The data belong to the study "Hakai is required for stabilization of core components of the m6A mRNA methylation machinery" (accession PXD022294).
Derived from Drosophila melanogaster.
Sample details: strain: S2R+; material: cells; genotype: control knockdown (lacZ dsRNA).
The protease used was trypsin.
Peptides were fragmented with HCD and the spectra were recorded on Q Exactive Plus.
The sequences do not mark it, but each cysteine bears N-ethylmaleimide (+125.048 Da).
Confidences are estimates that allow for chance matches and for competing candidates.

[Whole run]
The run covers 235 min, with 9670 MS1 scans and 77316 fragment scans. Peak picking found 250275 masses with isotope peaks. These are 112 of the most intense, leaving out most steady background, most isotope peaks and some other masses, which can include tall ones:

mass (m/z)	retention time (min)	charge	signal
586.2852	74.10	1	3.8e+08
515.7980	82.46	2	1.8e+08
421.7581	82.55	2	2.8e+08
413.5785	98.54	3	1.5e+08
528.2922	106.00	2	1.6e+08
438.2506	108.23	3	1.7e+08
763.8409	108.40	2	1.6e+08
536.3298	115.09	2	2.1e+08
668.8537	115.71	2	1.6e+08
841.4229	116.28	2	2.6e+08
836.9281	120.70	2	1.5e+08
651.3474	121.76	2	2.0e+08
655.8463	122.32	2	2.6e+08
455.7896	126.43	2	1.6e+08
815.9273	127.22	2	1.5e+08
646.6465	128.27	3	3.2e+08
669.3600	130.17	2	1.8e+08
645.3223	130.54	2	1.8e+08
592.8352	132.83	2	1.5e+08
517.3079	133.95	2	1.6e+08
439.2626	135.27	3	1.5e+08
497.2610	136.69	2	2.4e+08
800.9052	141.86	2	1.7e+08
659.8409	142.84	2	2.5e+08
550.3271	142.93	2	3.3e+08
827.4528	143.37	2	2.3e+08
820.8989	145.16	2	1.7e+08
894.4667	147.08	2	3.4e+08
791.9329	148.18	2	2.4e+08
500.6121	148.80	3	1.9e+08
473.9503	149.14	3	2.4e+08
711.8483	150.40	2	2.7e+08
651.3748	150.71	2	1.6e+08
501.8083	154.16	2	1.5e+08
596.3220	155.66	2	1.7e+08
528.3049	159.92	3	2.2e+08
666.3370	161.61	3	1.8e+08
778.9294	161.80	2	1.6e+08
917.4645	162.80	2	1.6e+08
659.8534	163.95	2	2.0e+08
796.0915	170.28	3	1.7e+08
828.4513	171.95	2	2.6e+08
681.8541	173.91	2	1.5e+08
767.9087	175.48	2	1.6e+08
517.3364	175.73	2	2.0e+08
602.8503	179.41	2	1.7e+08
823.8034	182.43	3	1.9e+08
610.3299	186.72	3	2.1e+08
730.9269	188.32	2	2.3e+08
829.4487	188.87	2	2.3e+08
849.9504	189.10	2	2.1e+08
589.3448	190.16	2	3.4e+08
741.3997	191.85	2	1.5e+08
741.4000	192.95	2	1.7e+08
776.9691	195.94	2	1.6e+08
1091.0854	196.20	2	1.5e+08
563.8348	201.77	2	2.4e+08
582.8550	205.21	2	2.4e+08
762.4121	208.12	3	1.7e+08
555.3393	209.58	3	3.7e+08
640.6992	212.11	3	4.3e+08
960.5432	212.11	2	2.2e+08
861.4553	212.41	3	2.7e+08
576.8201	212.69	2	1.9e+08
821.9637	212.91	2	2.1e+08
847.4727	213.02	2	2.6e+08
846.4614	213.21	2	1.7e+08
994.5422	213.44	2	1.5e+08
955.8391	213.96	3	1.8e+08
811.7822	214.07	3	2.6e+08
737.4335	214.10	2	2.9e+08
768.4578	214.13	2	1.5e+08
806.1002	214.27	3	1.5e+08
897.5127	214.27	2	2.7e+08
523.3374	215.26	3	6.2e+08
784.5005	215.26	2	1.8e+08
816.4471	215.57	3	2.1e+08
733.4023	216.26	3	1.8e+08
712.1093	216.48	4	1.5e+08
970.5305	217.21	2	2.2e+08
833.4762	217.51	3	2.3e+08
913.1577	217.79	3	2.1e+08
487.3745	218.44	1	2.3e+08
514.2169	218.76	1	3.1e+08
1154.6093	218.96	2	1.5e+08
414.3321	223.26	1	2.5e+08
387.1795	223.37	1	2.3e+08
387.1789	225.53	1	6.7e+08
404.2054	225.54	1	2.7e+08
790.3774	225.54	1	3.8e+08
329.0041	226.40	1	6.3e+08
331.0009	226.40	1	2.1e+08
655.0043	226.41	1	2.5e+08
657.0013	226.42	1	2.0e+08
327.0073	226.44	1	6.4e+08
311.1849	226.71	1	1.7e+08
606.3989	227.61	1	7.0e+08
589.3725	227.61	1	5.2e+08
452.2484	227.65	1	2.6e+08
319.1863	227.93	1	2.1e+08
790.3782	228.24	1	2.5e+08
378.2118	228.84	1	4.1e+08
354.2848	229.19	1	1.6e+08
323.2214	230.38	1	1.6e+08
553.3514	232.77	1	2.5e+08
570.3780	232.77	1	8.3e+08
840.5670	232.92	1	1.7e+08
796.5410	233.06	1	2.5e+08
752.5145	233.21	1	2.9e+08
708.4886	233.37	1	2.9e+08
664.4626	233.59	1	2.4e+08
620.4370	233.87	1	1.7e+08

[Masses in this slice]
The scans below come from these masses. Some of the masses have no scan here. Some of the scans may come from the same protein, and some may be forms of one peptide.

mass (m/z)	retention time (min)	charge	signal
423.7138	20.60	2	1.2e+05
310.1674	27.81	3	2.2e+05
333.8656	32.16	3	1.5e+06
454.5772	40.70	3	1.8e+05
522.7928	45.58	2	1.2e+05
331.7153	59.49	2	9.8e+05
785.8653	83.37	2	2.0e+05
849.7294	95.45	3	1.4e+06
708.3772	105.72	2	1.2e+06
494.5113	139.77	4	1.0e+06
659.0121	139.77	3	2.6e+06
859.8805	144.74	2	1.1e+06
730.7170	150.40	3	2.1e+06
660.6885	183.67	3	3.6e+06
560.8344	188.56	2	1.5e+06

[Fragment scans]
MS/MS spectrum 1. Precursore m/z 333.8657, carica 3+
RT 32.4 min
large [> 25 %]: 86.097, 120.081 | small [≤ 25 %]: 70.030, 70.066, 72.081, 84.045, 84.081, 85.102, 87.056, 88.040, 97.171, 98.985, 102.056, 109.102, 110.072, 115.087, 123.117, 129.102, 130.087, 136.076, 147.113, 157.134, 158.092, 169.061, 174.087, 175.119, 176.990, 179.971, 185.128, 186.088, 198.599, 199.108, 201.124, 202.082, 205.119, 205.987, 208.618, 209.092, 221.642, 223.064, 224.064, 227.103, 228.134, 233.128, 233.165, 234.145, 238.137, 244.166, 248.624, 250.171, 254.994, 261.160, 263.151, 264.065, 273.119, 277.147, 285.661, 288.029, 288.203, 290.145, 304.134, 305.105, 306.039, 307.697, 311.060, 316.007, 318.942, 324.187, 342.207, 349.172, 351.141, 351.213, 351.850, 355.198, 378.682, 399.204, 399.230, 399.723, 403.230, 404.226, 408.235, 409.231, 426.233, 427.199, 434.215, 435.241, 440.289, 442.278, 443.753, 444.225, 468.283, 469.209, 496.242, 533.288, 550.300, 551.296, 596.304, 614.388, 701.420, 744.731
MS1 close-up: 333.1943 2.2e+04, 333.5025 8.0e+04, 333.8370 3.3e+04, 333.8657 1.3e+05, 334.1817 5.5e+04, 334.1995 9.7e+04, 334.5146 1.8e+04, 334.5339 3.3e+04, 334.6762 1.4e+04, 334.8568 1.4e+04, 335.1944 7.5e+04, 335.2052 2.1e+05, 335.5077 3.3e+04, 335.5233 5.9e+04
Explained peaks: nothing assigned
ID: unknown

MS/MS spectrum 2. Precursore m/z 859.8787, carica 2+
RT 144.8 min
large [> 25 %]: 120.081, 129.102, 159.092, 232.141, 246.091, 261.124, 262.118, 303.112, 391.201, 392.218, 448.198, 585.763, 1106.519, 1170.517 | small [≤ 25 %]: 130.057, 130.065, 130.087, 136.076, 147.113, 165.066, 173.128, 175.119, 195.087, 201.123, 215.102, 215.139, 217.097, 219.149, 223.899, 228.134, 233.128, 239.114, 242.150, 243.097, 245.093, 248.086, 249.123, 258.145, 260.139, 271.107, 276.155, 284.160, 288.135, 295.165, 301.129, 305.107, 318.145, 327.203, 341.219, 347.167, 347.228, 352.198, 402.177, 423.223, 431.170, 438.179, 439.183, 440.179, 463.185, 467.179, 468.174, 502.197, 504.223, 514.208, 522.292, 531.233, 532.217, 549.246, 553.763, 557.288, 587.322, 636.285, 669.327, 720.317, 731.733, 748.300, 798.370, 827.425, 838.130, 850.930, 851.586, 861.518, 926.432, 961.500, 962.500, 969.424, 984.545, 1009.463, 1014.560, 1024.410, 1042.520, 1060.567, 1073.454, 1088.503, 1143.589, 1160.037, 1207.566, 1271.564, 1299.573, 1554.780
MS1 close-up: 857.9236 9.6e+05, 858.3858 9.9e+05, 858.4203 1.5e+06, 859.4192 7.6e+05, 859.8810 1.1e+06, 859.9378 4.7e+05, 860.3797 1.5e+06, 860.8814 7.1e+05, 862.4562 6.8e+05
Explained peaks: 1170.517: y9 | 262.118: b2 | 1106.519: y9-CH4SO | 585.763: y9++ | 159.092: W immonium | 120.081: F immonium | 448.198: b3 | 129.102: y1-H2O | 1207.566: y10-CH4SO | 1271.564: y10 | 147.113: y1 | 549.246: b4 | 553.763: y9-CH4SO++ | 423.223: y3 | 532.217: b4-NH3 | 130.087: y1-NH3 | 245.093: b2-NH3 | 258.145: y2-H2O | 402.177: int(NWT) | 798.370: y6 | 531.233: b4-H2O | 748.300: int(PM[+15.9949]QEM[+15.9949]V) | 522.292: y4 | 636.285: y10++ | 720.317: y11-H2O++ | 431.170: b3-NH3 | 669.327: y5 | 276.155: y2 | 926.432: y7 | 1009.463: y8-CH4SO | 1073.454: y8 | 502.197: int(PM[+15.9949]QE)
ID: FNWTPM[+15.9949]QEM[+15.9949]VFEK [firm]
From: LD22513p (Rcd1, Q8T076)

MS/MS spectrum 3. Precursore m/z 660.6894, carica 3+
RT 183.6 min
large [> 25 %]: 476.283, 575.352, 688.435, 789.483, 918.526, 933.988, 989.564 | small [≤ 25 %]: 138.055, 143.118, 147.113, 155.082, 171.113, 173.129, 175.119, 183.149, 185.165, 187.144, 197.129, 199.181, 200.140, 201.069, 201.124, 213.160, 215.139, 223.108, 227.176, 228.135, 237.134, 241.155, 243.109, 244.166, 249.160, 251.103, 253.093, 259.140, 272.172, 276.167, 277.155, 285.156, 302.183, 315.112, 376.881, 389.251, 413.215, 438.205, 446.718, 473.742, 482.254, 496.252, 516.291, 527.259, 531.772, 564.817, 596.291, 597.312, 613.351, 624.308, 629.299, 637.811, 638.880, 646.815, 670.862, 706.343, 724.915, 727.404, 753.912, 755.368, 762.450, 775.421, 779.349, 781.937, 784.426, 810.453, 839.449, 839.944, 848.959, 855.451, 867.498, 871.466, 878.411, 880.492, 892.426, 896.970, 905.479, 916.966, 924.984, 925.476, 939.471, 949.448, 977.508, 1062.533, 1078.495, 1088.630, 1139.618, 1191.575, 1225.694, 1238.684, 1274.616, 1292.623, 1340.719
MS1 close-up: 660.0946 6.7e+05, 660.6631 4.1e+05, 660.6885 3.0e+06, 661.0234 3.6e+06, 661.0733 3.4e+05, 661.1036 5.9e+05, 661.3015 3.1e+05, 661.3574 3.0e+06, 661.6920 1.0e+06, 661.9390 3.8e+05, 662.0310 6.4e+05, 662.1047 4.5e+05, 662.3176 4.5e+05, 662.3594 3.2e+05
Explained peaks: 575.352: y5 | 933.988: y17++ | 989.564: y9 | 476.283: y4 | 789.483: y7 | 918.526: y8 | 688.435: y6 | 784.426: y14++ | 925.476: y17-NH3++ | 175.119: y1 | 905.479: y16++ | 171.113: b2 | 637.811: b12-H2O++ | 1088.630: y10 | 892.426: b8 | 839.944: y15-NH3++ | 646.815: b12++ | 446.718: b8++ | 389.251: y3 | 215.139: int(TI) | 187.144: int(TI-CO) | 924.984: y17-H2O++ | 1225.694: y11 | 213.160: int(IV) | 285.156: b3 | 438.205: b8-NH3++ | 496.252: b9++ | 276.167: y2 | 613.351: y11++ | 531.772: b10++ | 143.118: a2 | 596.291: b11++ | 1340.719: y12 | 727.404: y13++ | 1274.616: b12-H2O | 1292.623: b12 | 755.368: b7 | 839.449: y15-H2O++ | 243.109: int(NQ) | 670.862: y12++ | 896.970: y16-NH3++ | 197.129: int(TI-H2O) | 201.124: int(SI) | 259.140: y2-NH3 | 775.421: y14-H2O++ | 413.215: b4 | 527.259: b5 | 185.165: int(IV-CO) | 1062.533: b10 | 1191.575: b11 | 253.093: int(DH) | 237.134: int(HV) | 173.129: int(SI-CO) | 200.140: int(NL-CO) | 228.135: int(NL)
ID: IGNQNLDHVAETIVSITR [firm]
From: LD22513p (Rcd1, Q8T076)

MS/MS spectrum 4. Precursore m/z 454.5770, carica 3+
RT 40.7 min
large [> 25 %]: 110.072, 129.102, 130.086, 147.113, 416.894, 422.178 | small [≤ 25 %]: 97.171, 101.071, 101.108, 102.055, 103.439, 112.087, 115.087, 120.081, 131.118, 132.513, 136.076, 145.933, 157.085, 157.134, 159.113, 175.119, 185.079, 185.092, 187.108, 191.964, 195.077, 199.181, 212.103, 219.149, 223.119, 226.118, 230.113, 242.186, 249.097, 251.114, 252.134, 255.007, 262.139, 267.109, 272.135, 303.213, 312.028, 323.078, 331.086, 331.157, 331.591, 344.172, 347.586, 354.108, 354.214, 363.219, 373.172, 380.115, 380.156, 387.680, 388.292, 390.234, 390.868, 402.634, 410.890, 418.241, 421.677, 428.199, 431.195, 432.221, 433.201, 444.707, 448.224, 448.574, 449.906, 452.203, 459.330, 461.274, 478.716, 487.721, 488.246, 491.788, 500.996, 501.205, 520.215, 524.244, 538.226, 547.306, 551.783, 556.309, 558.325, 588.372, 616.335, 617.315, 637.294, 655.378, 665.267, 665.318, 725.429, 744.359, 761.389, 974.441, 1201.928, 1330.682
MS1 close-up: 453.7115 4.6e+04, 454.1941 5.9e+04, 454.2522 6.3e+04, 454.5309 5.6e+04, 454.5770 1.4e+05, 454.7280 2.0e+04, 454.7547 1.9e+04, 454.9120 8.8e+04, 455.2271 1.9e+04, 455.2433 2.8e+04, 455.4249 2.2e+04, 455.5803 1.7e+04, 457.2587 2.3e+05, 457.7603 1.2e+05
Explained peaks: 129.102: y1-H2O | 110.072: H immonium | 147.113: y1 | 130.086: y1-NH3 | 416.894: y11+++ | 448.574: prec-H2O+++ | 452.203: b8++ | 487.721: b9++ | 387.680: b7++ | 251.114: b2 | 520.215: b5-H2O | 637.294: b6 | 588.372: y5 | 538.226: b5 | 363.219: y6++ | 556.309: y10++ | 380.156: b3 | 547.306: y10-H2O++ | 491.788: y9++ | 354.214: y6-H2O++ | 459.330: y4 | 725.429: y6 | 223.119: a2 | 101.108: K immonium | 102.055: E immonium | 478.716: b9-H2O++ | 974.441: b9 | 388.292: y3
ID: [+42.0106]-AHESAVHEALKK [firm]
From: ATP-dependent DNA helicase Q5 (RecQ5-RB, R4NTS1)

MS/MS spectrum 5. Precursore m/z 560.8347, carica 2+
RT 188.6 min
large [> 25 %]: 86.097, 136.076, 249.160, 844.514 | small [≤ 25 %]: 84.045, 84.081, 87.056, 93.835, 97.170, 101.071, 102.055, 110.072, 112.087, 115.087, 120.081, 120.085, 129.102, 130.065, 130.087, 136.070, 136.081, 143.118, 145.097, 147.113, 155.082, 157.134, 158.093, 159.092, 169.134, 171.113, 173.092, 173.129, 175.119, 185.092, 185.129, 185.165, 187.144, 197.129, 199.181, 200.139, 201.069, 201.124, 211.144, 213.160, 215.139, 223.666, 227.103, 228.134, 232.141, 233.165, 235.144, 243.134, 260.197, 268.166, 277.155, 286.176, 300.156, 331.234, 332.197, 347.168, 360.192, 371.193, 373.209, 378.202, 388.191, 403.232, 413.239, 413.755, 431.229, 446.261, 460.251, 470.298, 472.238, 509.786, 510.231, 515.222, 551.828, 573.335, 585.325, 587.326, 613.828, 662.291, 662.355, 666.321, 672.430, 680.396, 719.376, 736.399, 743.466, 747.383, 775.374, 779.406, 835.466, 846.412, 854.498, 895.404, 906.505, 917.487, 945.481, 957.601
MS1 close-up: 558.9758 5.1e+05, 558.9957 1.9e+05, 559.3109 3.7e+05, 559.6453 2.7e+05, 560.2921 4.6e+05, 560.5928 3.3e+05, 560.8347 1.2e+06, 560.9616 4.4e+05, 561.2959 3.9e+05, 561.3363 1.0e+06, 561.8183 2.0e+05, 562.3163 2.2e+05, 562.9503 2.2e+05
Explained peaks: 86.097: L/I immonium | 136.076: Y immonium | 249.160: a2 | 844.514: y8 | 277.155: b2 | 129.102: y1-H2O | 84.081: K-NH3 immonium | 743.466: y7 | 672.430: y6 | 147.113: y1 | 215.139: int(LT) | 130.087: y1-NH3 | 331.234: y3 | 470.298: y9-H2O++ | 446.261: y4 | 551.828: prec-H2O++ | 197.129: int(LT-H2O) | 185.129: int(AL) | 360.192: b3-H2O | 173.092: int(TA) | 957.601: y9 | 378.202: b3 | 286.176: int(LTA) | 260.197: y2 | 145.097: int(TA-CO) | 157.134: int(AL-CO) | 431.229: b4-H2O | 155.082: int(TA-H2O) | 413.755: y8-H2O++ | 268.166: int(LTA-H2O) | 300.156: int(IDA) | 187.144: int(LT-CO) | 413.239: int(ALID)
ID: YLTALIDALK [firm]
From: ATP-dependent DNA helicase Q5 (RecQ5-RB, R4NTS1)
Likely co-fragmented peptide: QRDDFIAVYLLDGR (3+, m/z 560.96): 175.119: y1 | 232.141: y2 | 347.168: y3 | 460.251: y4 | 515.222: b4 | 573.335: y5 | 662.291: b5 | 736.399: y6 | 775.374: b6 | 835.466: y7 | 846.412: b7 | 906.505: y8 | 945.481: b8

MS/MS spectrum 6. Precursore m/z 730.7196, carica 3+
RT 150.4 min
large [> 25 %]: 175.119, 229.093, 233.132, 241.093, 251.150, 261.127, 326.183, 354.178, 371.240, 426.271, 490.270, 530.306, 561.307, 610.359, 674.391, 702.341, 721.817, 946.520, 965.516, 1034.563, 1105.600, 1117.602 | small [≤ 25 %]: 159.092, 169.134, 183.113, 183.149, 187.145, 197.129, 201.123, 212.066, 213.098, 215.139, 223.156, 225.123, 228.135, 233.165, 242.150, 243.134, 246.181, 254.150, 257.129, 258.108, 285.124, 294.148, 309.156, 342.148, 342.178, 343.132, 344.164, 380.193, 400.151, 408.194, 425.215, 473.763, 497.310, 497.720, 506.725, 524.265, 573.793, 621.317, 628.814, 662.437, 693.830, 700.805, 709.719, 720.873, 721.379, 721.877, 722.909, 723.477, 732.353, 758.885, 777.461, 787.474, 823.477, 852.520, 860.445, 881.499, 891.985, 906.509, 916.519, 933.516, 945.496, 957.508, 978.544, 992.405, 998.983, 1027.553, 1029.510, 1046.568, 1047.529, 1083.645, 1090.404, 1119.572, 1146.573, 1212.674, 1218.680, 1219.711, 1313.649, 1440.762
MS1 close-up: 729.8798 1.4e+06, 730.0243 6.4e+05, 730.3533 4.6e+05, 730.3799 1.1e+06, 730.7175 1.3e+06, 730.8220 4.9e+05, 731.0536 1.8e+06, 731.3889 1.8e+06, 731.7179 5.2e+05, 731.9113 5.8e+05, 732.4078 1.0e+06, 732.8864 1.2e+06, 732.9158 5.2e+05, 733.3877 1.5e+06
Explained peaks: 490.270: y4 | 233.132: a2 | 561.307: y5 | 965.516: y17++ | 702.341: b12++ | 674.391: y6 | 426.271: y4-CH4SO | 261.127: b2 | 342.178: int(LNN) | 916.519: y8 | 787.474: y7 | 294.148: y2 | 408.194: b3 | 197.129: b2-CH4SO | 693.830: b12-NH3++ | 621.317: b5 | 933.516: y17-CH4SO++ | 628.814: b11-H2O++ | 1146.573: b10 | 891.985: y16++ | 945.496: b8 | 344.164: int(PVM[+15.9949]) | 1027.553: y9-NH3 | 497.310: y5-CH4SO | 758.885: b13++ | 881.499: b8-CH4SO | 723.477: y7-CH4SO | 573.793: b10++ | 852.520: y8-CH4SO
ID: M[+15.9949]LFGRPLNNSQELLAPVM[+15.9949]K [firm]
From: LD22513p (Rcd1, Q8T076)

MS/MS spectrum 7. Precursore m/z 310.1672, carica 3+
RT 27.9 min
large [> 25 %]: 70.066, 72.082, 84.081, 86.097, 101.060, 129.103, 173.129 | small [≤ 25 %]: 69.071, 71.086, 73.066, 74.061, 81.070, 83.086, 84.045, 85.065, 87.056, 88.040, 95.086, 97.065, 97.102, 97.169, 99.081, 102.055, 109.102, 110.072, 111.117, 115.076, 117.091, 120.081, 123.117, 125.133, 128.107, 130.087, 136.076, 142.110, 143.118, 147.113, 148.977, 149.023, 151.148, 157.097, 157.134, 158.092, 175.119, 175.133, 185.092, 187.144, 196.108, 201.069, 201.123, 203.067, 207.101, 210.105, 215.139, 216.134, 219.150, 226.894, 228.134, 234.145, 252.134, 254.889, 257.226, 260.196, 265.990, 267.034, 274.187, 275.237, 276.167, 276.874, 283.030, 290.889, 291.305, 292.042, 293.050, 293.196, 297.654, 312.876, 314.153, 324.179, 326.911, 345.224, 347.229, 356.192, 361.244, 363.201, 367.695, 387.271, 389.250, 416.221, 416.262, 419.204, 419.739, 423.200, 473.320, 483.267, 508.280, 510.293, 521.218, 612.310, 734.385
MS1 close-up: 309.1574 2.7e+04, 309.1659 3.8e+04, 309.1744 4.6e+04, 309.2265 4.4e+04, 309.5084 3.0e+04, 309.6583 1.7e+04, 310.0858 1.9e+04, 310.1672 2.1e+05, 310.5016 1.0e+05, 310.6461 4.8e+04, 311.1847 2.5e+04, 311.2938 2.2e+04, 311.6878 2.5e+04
Explained peaks: 86.097: L/I immonium | 129.103: y1-H2O | 84.081: K-NH3 immonium | 147.113: y1 | 120.081: F immonium | 136.076: Y immonium | 130.087: y1-NH3 | 74.061: y1++ | 419.204: b3 | 347.229: y3 | 510.293: y4 | 88.040: a1 | 210.105: b3++ | 260.196: y2
ID: DFRYSLK [speculative]
From: Putative fatty acyl-CoA reductase CG8303 (CG8303, A1ZAI3), if the peptide is right

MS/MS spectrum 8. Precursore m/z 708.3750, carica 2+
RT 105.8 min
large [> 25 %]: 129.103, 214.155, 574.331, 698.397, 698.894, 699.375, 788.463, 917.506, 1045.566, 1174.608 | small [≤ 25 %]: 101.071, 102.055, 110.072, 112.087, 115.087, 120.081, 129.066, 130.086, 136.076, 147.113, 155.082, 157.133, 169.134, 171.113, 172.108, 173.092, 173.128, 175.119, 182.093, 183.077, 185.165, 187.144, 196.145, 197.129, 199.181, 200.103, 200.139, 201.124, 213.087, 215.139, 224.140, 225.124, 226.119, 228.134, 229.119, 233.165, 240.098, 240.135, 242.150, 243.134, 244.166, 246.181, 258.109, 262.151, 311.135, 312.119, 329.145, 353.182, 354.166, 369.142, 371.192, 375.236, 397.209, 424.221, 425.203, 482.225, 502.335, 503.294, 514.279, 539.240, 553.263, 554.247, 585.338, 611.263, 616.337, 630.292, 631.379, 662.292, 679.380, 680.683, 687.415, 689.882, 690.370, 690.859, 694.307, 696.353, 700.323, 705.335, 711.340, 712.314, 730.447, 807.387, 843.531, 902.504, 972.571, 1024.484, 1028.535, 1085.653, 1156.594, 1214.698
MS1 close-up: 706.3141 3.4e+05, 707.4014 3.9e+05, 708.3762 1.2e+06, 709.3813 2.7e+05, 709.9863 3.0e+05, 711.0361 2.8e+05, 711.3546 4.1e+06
Explained peaks: 699.375: prec-H2O++ | 574.331: y5 | 1174.608: y10 | 788.463: y7 | 214.155: a2 | 917.506: y8 | 1045.566: y9 | 175.119: y1 | 242.150: b2 | 197.129: int(TI-H2O) | 687.415: y6 | 101.071: a1 | 200.103: int(AQ) | 102.055: E immonium | 262.151: y2 | 258.109: int(EQ) | 503.294: y4 | 243.134: int(LE) | 225.124: b2-NH3 | 371.192: b3 | 224.140: b2-H2O | 240.098: int(EQ-H2O) | 514.279: y9-H2O++ | 375.236: y3 | 354.166: b3-NH3 | 172.108: int(AQ-CO) | 215.139: int(TI) | 353.182: b3-H2O | 482.225: b4-NH3 | 173.128: int(IS-CO) | 112.087: R-NH3 immonium | 201.124: int(IS) | 611.263: b5-NH3 | 187.144: int(TI-CO) | 712.314: b6-NH3 | 1028.535: y9-NH3 | 1156.594: y10-H2O
ID: QLEQETIAQISR [firm]
From: ATP-dependent DNA helicase Q5 (RecQ5-RB, R4NTS1)

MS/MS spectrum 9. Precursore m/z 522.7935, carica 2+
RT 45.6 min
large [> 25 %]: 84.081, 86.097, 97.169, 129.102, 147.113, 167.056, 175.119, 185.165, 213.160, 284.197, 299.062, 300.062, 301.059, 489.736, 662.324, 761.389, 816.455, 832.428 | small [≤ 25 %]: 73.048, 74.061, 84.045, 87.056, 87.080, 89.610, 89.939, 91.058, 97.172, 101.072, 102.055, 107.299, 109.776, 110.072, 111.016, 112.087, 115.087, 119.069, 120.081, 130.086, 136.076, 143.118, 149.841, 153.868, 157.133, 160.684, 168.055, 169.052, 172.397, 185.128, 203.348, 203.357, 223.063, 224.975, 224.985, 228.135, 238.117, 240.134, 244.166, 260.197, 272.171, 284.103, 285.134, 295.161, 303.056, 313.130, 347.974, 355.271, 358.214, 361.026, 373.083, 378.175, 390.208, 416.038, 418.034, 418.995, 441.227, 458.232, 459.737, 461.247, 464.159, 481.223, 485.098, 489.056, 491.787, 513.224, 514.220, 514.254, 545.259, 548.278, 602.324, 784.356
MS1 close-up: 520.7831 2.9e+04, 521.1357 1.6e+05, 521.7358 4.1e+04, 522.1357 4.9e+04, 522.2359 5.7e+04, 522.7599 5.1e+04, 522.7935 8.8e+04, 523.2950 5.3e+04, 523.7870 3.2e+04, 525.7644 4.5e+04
Explained peaks: 86.097: L/I immonium | 185.165: a2 | 213.160: b2 | 832.428: y8 | 662.324: y6 | 175.119: y1 | 284.197: b3 | 761.389: y7 | 112.087: R-NH3 immonium | 548.278: y5 | 101.072: Q immonium | 87.056: N immonium | 461.247: y4 | 390.208: y3 | 84.045: Q-NH3 immonium
ID: VLAVNSASQR [firm]
From: LD08056p (sip2, Q7KTL5)

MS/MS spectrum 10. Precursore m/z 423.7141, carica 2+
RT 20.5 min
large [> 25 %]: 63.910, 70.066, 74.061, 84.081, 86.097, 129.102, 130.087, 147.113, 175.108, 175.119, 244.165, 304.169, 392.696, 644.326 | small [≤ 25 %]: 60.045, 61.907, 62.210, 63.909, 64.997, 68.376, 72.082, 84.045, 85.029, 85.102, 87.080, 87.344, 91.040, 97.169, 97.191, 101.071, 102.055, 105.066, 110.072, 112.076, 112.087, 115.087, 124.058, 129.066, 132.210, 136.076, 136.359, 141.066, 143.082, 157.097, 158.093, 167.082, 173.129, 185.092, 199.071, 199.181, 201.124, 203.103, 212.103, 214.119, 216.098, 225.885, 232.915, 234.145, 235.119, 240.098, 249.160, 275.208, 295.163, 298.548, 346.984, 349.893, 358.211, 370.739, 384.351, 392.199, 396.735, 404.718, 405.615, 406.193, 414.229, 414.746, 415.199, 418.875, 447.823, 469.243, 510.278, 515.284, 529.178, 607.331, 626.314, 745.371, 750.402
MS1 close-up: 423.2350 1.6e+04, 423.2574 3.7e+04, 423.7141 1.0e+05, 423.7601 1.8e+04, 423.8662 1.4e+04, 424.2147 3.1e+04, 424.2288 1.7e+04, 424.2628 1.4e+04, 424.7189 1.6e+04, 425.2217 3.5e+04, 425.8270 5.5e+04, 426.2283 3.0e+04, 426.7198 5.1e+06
Explained peaks: nothing assigned
ID: none found

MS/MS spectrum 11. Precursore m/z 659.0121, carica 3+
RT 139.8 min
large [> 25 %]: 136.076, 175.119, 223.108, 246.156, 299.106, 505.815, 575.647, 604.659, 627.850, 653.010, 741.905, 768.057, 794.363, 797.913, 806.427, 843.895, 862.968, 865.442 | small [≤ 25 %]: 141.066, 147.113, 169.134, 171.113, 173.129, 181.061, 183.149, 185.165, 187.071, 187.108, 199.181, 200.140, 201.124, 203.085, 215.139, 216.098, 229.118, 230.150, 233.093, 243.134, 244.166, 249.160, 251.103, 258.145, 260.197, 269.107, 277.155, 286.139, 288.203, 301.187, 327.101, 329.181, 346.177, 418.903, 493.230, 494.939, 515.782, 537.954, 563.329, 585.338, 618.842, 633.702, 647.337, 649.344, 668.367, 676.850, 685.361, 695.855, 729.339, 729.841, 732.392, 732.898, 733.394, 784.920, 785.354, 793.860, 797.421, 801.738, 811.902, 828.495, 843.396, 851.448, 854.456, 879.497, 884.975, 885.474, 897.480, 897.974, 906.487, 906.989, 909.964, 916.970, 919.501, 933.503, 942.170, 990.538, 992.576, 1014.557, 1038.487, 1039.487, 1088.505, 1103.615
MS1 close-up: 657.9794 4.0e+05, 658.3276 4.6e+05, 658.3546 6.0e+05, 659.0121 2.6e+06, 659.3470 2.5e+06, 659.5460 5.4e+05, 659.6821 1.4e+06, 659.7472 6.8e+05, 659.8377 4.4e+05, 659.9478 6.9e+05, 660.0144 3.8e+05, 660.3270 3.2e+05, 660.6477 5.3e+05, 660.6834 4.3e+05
Explained peaks: 136.076: Y immonium | 865.442: b14++ | 246.156: y2 | 175.119: y1 | 653.010: prec-H2O+++ | 505.815: y8++ | 627.850: y10++ | 223.108: a2 | 862.968: y14++ | 604.659: y15+++ | 575.647: y14+++ | 797.913: y13-NH3++ | 741.905: y12++ | 806.427: y13++ | 897.974: y15-NH3++ | 906.989: y15++ iso1 | 733.394: y12-NH3++ | 251.103: b2 | 854.456: y14-NH3++ | 906.487: y15++ | 346.177: b3-H2O | 695.855: b11++ | 685.361: y11++ | 676.850: y11-NH3++ | 585.338: y5 | 215.139: int(LE-CO) | 797.421: y13-H2O++ | 201.124: int(SL) | 618.842: y10-H2O++ | 243.134: int(LE) | 493.230: b4 | 173.129: int(SL-CO) | 897.480: y15-H2O++ | 732.898: y12-H2O++ | 229.118: int(ID) | 537.954: y13+++ | 563.329: y9++ | 233.093: b2-H2O
ID: YSLEIDEDLRRPLEAR [firm]
From: LD08056p (sip2, Q7KTL5)

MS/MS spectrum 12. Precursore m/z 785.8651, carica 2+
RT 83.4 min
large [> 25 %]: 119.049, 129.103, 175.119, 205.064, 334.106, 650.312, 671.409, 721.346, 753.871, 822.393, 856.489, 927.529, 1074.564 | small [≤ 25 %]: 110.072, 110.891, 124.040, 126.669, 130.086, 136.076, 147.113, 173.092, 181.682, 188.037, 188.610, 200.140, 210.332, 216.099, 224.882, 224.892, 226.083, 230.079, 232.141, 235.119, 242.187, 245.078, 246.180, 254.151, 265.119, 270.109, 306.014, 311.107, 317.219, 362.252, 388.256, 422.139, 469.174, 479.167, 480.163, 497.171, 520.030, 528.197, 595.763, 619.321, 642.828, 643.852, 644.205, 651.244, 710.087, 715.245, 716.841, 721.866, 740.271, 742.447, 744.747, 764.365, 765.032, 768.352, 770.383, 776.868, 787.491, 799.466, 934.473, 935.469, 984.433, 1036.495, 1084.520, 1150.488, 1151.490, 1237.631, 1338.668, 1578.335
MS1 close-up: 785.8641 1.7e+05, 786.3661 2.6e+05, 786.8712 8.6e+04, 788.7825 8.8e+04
Explained peaks: 856.489: y10 | 927.529: y11 | 129.103: y1-H2O | 671.409: y7 | 205.064: b2 | 334.106: b3 | 1074.564: y12 | 753.871: prec-CH4SO++ | 136.076: Y immonium | 147.113: y1 | 799.466: y9 | 742.447: y8 | 469.174: a4 | 1237.631: y13 | 644.205: b5 | 776.868: prec-H2O++ | 270.109: b3-CH4SO | 715.245: b6 | 651.244: b6-CH4SO | 317.219: y3 | 619.321: y13++ | 497.171: b4 | 388.256: y4 | 130.086: y1-NH3 | 246.180: y2
ID: GM[+15.9949]EYM[+15.9949]AGGAPSVAAVK [firm]
From: LD08056p (sip2, Q7KTL5)

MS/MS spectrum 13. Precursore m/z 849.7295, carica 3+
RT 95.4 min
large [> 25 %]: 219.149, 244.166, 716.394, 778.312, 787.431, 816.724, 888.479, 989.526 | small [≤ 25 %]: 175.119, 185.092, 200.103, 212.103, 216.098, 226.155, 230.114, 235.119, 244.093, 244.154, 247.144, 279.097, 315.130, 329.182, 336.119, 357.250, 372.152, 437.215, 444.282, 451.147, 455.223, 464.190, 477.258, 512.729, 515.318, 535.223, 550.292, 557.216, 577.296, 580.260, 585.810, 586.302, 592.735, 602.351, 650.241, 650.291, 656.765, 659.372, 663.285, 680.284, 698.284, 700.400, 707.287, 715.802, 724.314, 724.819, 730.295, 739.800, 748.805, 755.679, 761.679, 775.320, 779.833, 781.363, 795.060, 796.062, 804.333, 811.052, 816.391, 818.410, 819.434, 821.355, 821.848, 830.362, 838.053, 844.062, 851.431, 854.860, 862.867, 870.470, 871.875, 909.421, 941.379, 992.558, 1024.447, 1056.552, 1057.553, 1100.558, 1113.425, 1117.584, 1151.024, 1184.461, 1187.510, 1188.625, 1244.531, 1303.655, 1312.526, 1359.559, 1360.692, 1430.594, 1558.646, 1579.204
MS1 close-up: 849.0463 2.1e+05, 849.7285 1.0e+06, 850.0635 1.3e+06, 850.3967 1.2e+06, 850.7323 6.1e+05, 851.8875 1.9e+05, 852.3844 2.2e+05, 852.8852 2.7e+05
Explained peaks: 716.394: y8 | 989.526: y11 | 244.166: y2 | 888.479: y10 | 787.431: y9 | 219.149: a2 | 1024.447: b9 | 1187.510: b10 | 1430.594: b13 | 659.372: y7 | 680.284: b12++ | 1117.584: y12 | 247.144: b2 | 1359.559: b12 | 909.421: b8 | 707.287: b13-NH3++ | 550.292: y12-H2O++ | 1558.646: b14 | 226.155: y2-H2O | 464.190: int(PHND) | 451.147: int(DYGD) | 663.285: int(PHNDAQ) | 357.250: y3 | 715.802: b13++ | 200.103: int(AQ) | 844.062: prec-NH3+++ | 1100.558: y12-NH3 | 779.833: b14++ | 512.729: b9++ | 444.282: y4 | 821.848: b15-NH3++ | 1151.024: y23++ | 871.875: b16-H2O++ | 1188.625: y13 | 515.318: y5 | 244.093: int(QD) | 602.351: y6 | 372.152: int(GDAQ) | 781.363: b7 | 535.223: int(PHNDA) | 230.114: int(QT) | 336.119: int(DYG) | 1244.531: b11 | 216.098: int(GSA) | 235.119: int(PH) | 279.097: int(DY) | 830.362: b15++ | 212.103: int(QT-H2O) | 1303.655: y14 | 821.355: b15-H2O++ | 870.470: y10-H2O | 315.130: int(DAQ) | 585.810: y13-H2O++ | 586.302: y13-NH3++
ID: FVPHNDAQDYGDAQTTAGGSASLPK [firm]
From: LD22513p (Rcd1, Q8T076)

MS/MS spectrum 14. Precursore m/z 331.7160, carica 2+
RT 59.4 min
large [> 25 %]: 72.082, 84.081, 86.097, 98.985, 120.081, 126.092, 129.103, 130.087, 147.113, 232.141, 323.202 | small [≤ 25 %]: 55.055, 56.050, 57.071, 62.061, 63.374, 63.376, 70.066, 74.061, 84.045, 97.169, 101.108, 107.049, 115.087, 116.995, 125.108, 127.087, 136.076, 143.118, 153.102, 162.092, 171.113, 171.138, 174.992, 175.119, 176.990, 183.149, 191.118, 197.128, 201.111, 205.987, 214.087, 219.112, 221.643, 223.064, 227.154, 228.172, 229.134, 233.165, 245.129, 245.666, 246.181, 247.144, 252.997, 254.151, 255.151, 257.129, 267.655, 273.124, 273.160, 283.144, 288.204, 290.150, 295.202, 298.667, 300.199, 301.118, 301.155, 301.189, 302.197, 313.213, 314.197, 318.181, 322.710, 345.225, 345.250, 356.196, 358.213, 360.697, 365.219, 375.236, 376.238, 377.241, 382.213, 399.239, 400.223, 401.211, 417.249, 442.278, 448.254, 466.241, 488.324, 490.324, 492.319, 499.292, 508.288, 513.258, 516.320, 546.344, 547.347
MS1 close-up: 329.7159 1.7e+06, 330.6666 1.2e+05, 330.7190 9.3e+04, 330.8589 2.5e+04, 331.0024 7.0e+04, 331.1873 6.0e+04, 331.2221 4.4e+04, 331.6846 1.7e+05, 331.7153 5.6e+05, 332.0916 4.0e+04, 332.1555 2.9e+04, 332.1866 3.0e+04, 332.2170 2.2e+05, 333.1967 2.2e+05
Explained peaks: nothing assigned
ID: no peptide assigned

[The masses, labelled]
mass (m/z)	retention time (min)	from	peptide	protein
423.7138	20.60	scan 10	unassigned	-
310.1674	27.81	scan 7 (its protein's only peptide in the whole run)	DFRYSLK (only a guess)	CG8303, if the peptide is right (rests on one peptide)
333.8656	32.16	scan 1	unassigned	-
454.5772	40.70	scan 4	[+42.0106]-AHESAVHEALKK	RecQ5-RB
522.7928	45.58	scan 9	VLAVNSASQR	sip2
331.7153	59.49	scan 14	unassigned	-
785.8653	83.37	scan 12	GM[+15.9949]EYM[+15.9949]AGGAPSVAAVK	sip2
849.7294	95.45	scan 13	FVPHNDAQDYGDAQTTAGGSASLPK	Rcd1
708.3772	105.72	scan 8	QLEQETIAQISR	RecQ5-RB
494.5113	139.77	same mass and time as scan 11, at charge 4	YSLEIDEDLRRPLEAR	sip2
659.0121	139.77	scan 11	YSLEIDEDLRRPLEAR	sip2
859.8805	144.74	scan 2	FNWTPM[+15.9949]QEM[+15.9949]VFEK	Rcd1
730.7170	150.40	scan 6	M[+15.9949]LFGRPLNNSQELLAPVM[+15.9949]K	Rcd1
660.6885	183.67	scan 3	IGNQNLDHVAETIVSITR	Rcd1
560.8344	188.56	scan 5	YLTALIDALK	RecQ5-RB

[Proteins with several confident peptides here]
- Scans 2, 3, 6 and 13: 4 peptides of LD22513p (Rcd1, Q8T076). These scans cover residues 225-237, 324-342, 403-420 and 621-645 of its 1066 residues.
- Scans 4, 5 and 8: 3 peptides of ATP-dependent DNA helicase Q5 (RecQ5-RB, R4NTS1). These scans cover residues 4-15, 527-538 and 560-569 of its 1060 residues.
- Scans 9, 11 and 12: 3 peptides of LD08056p (sip2, Q7KTL5). These scans cover residues 41-56, 60-69 and 384-399 of its 657 residues.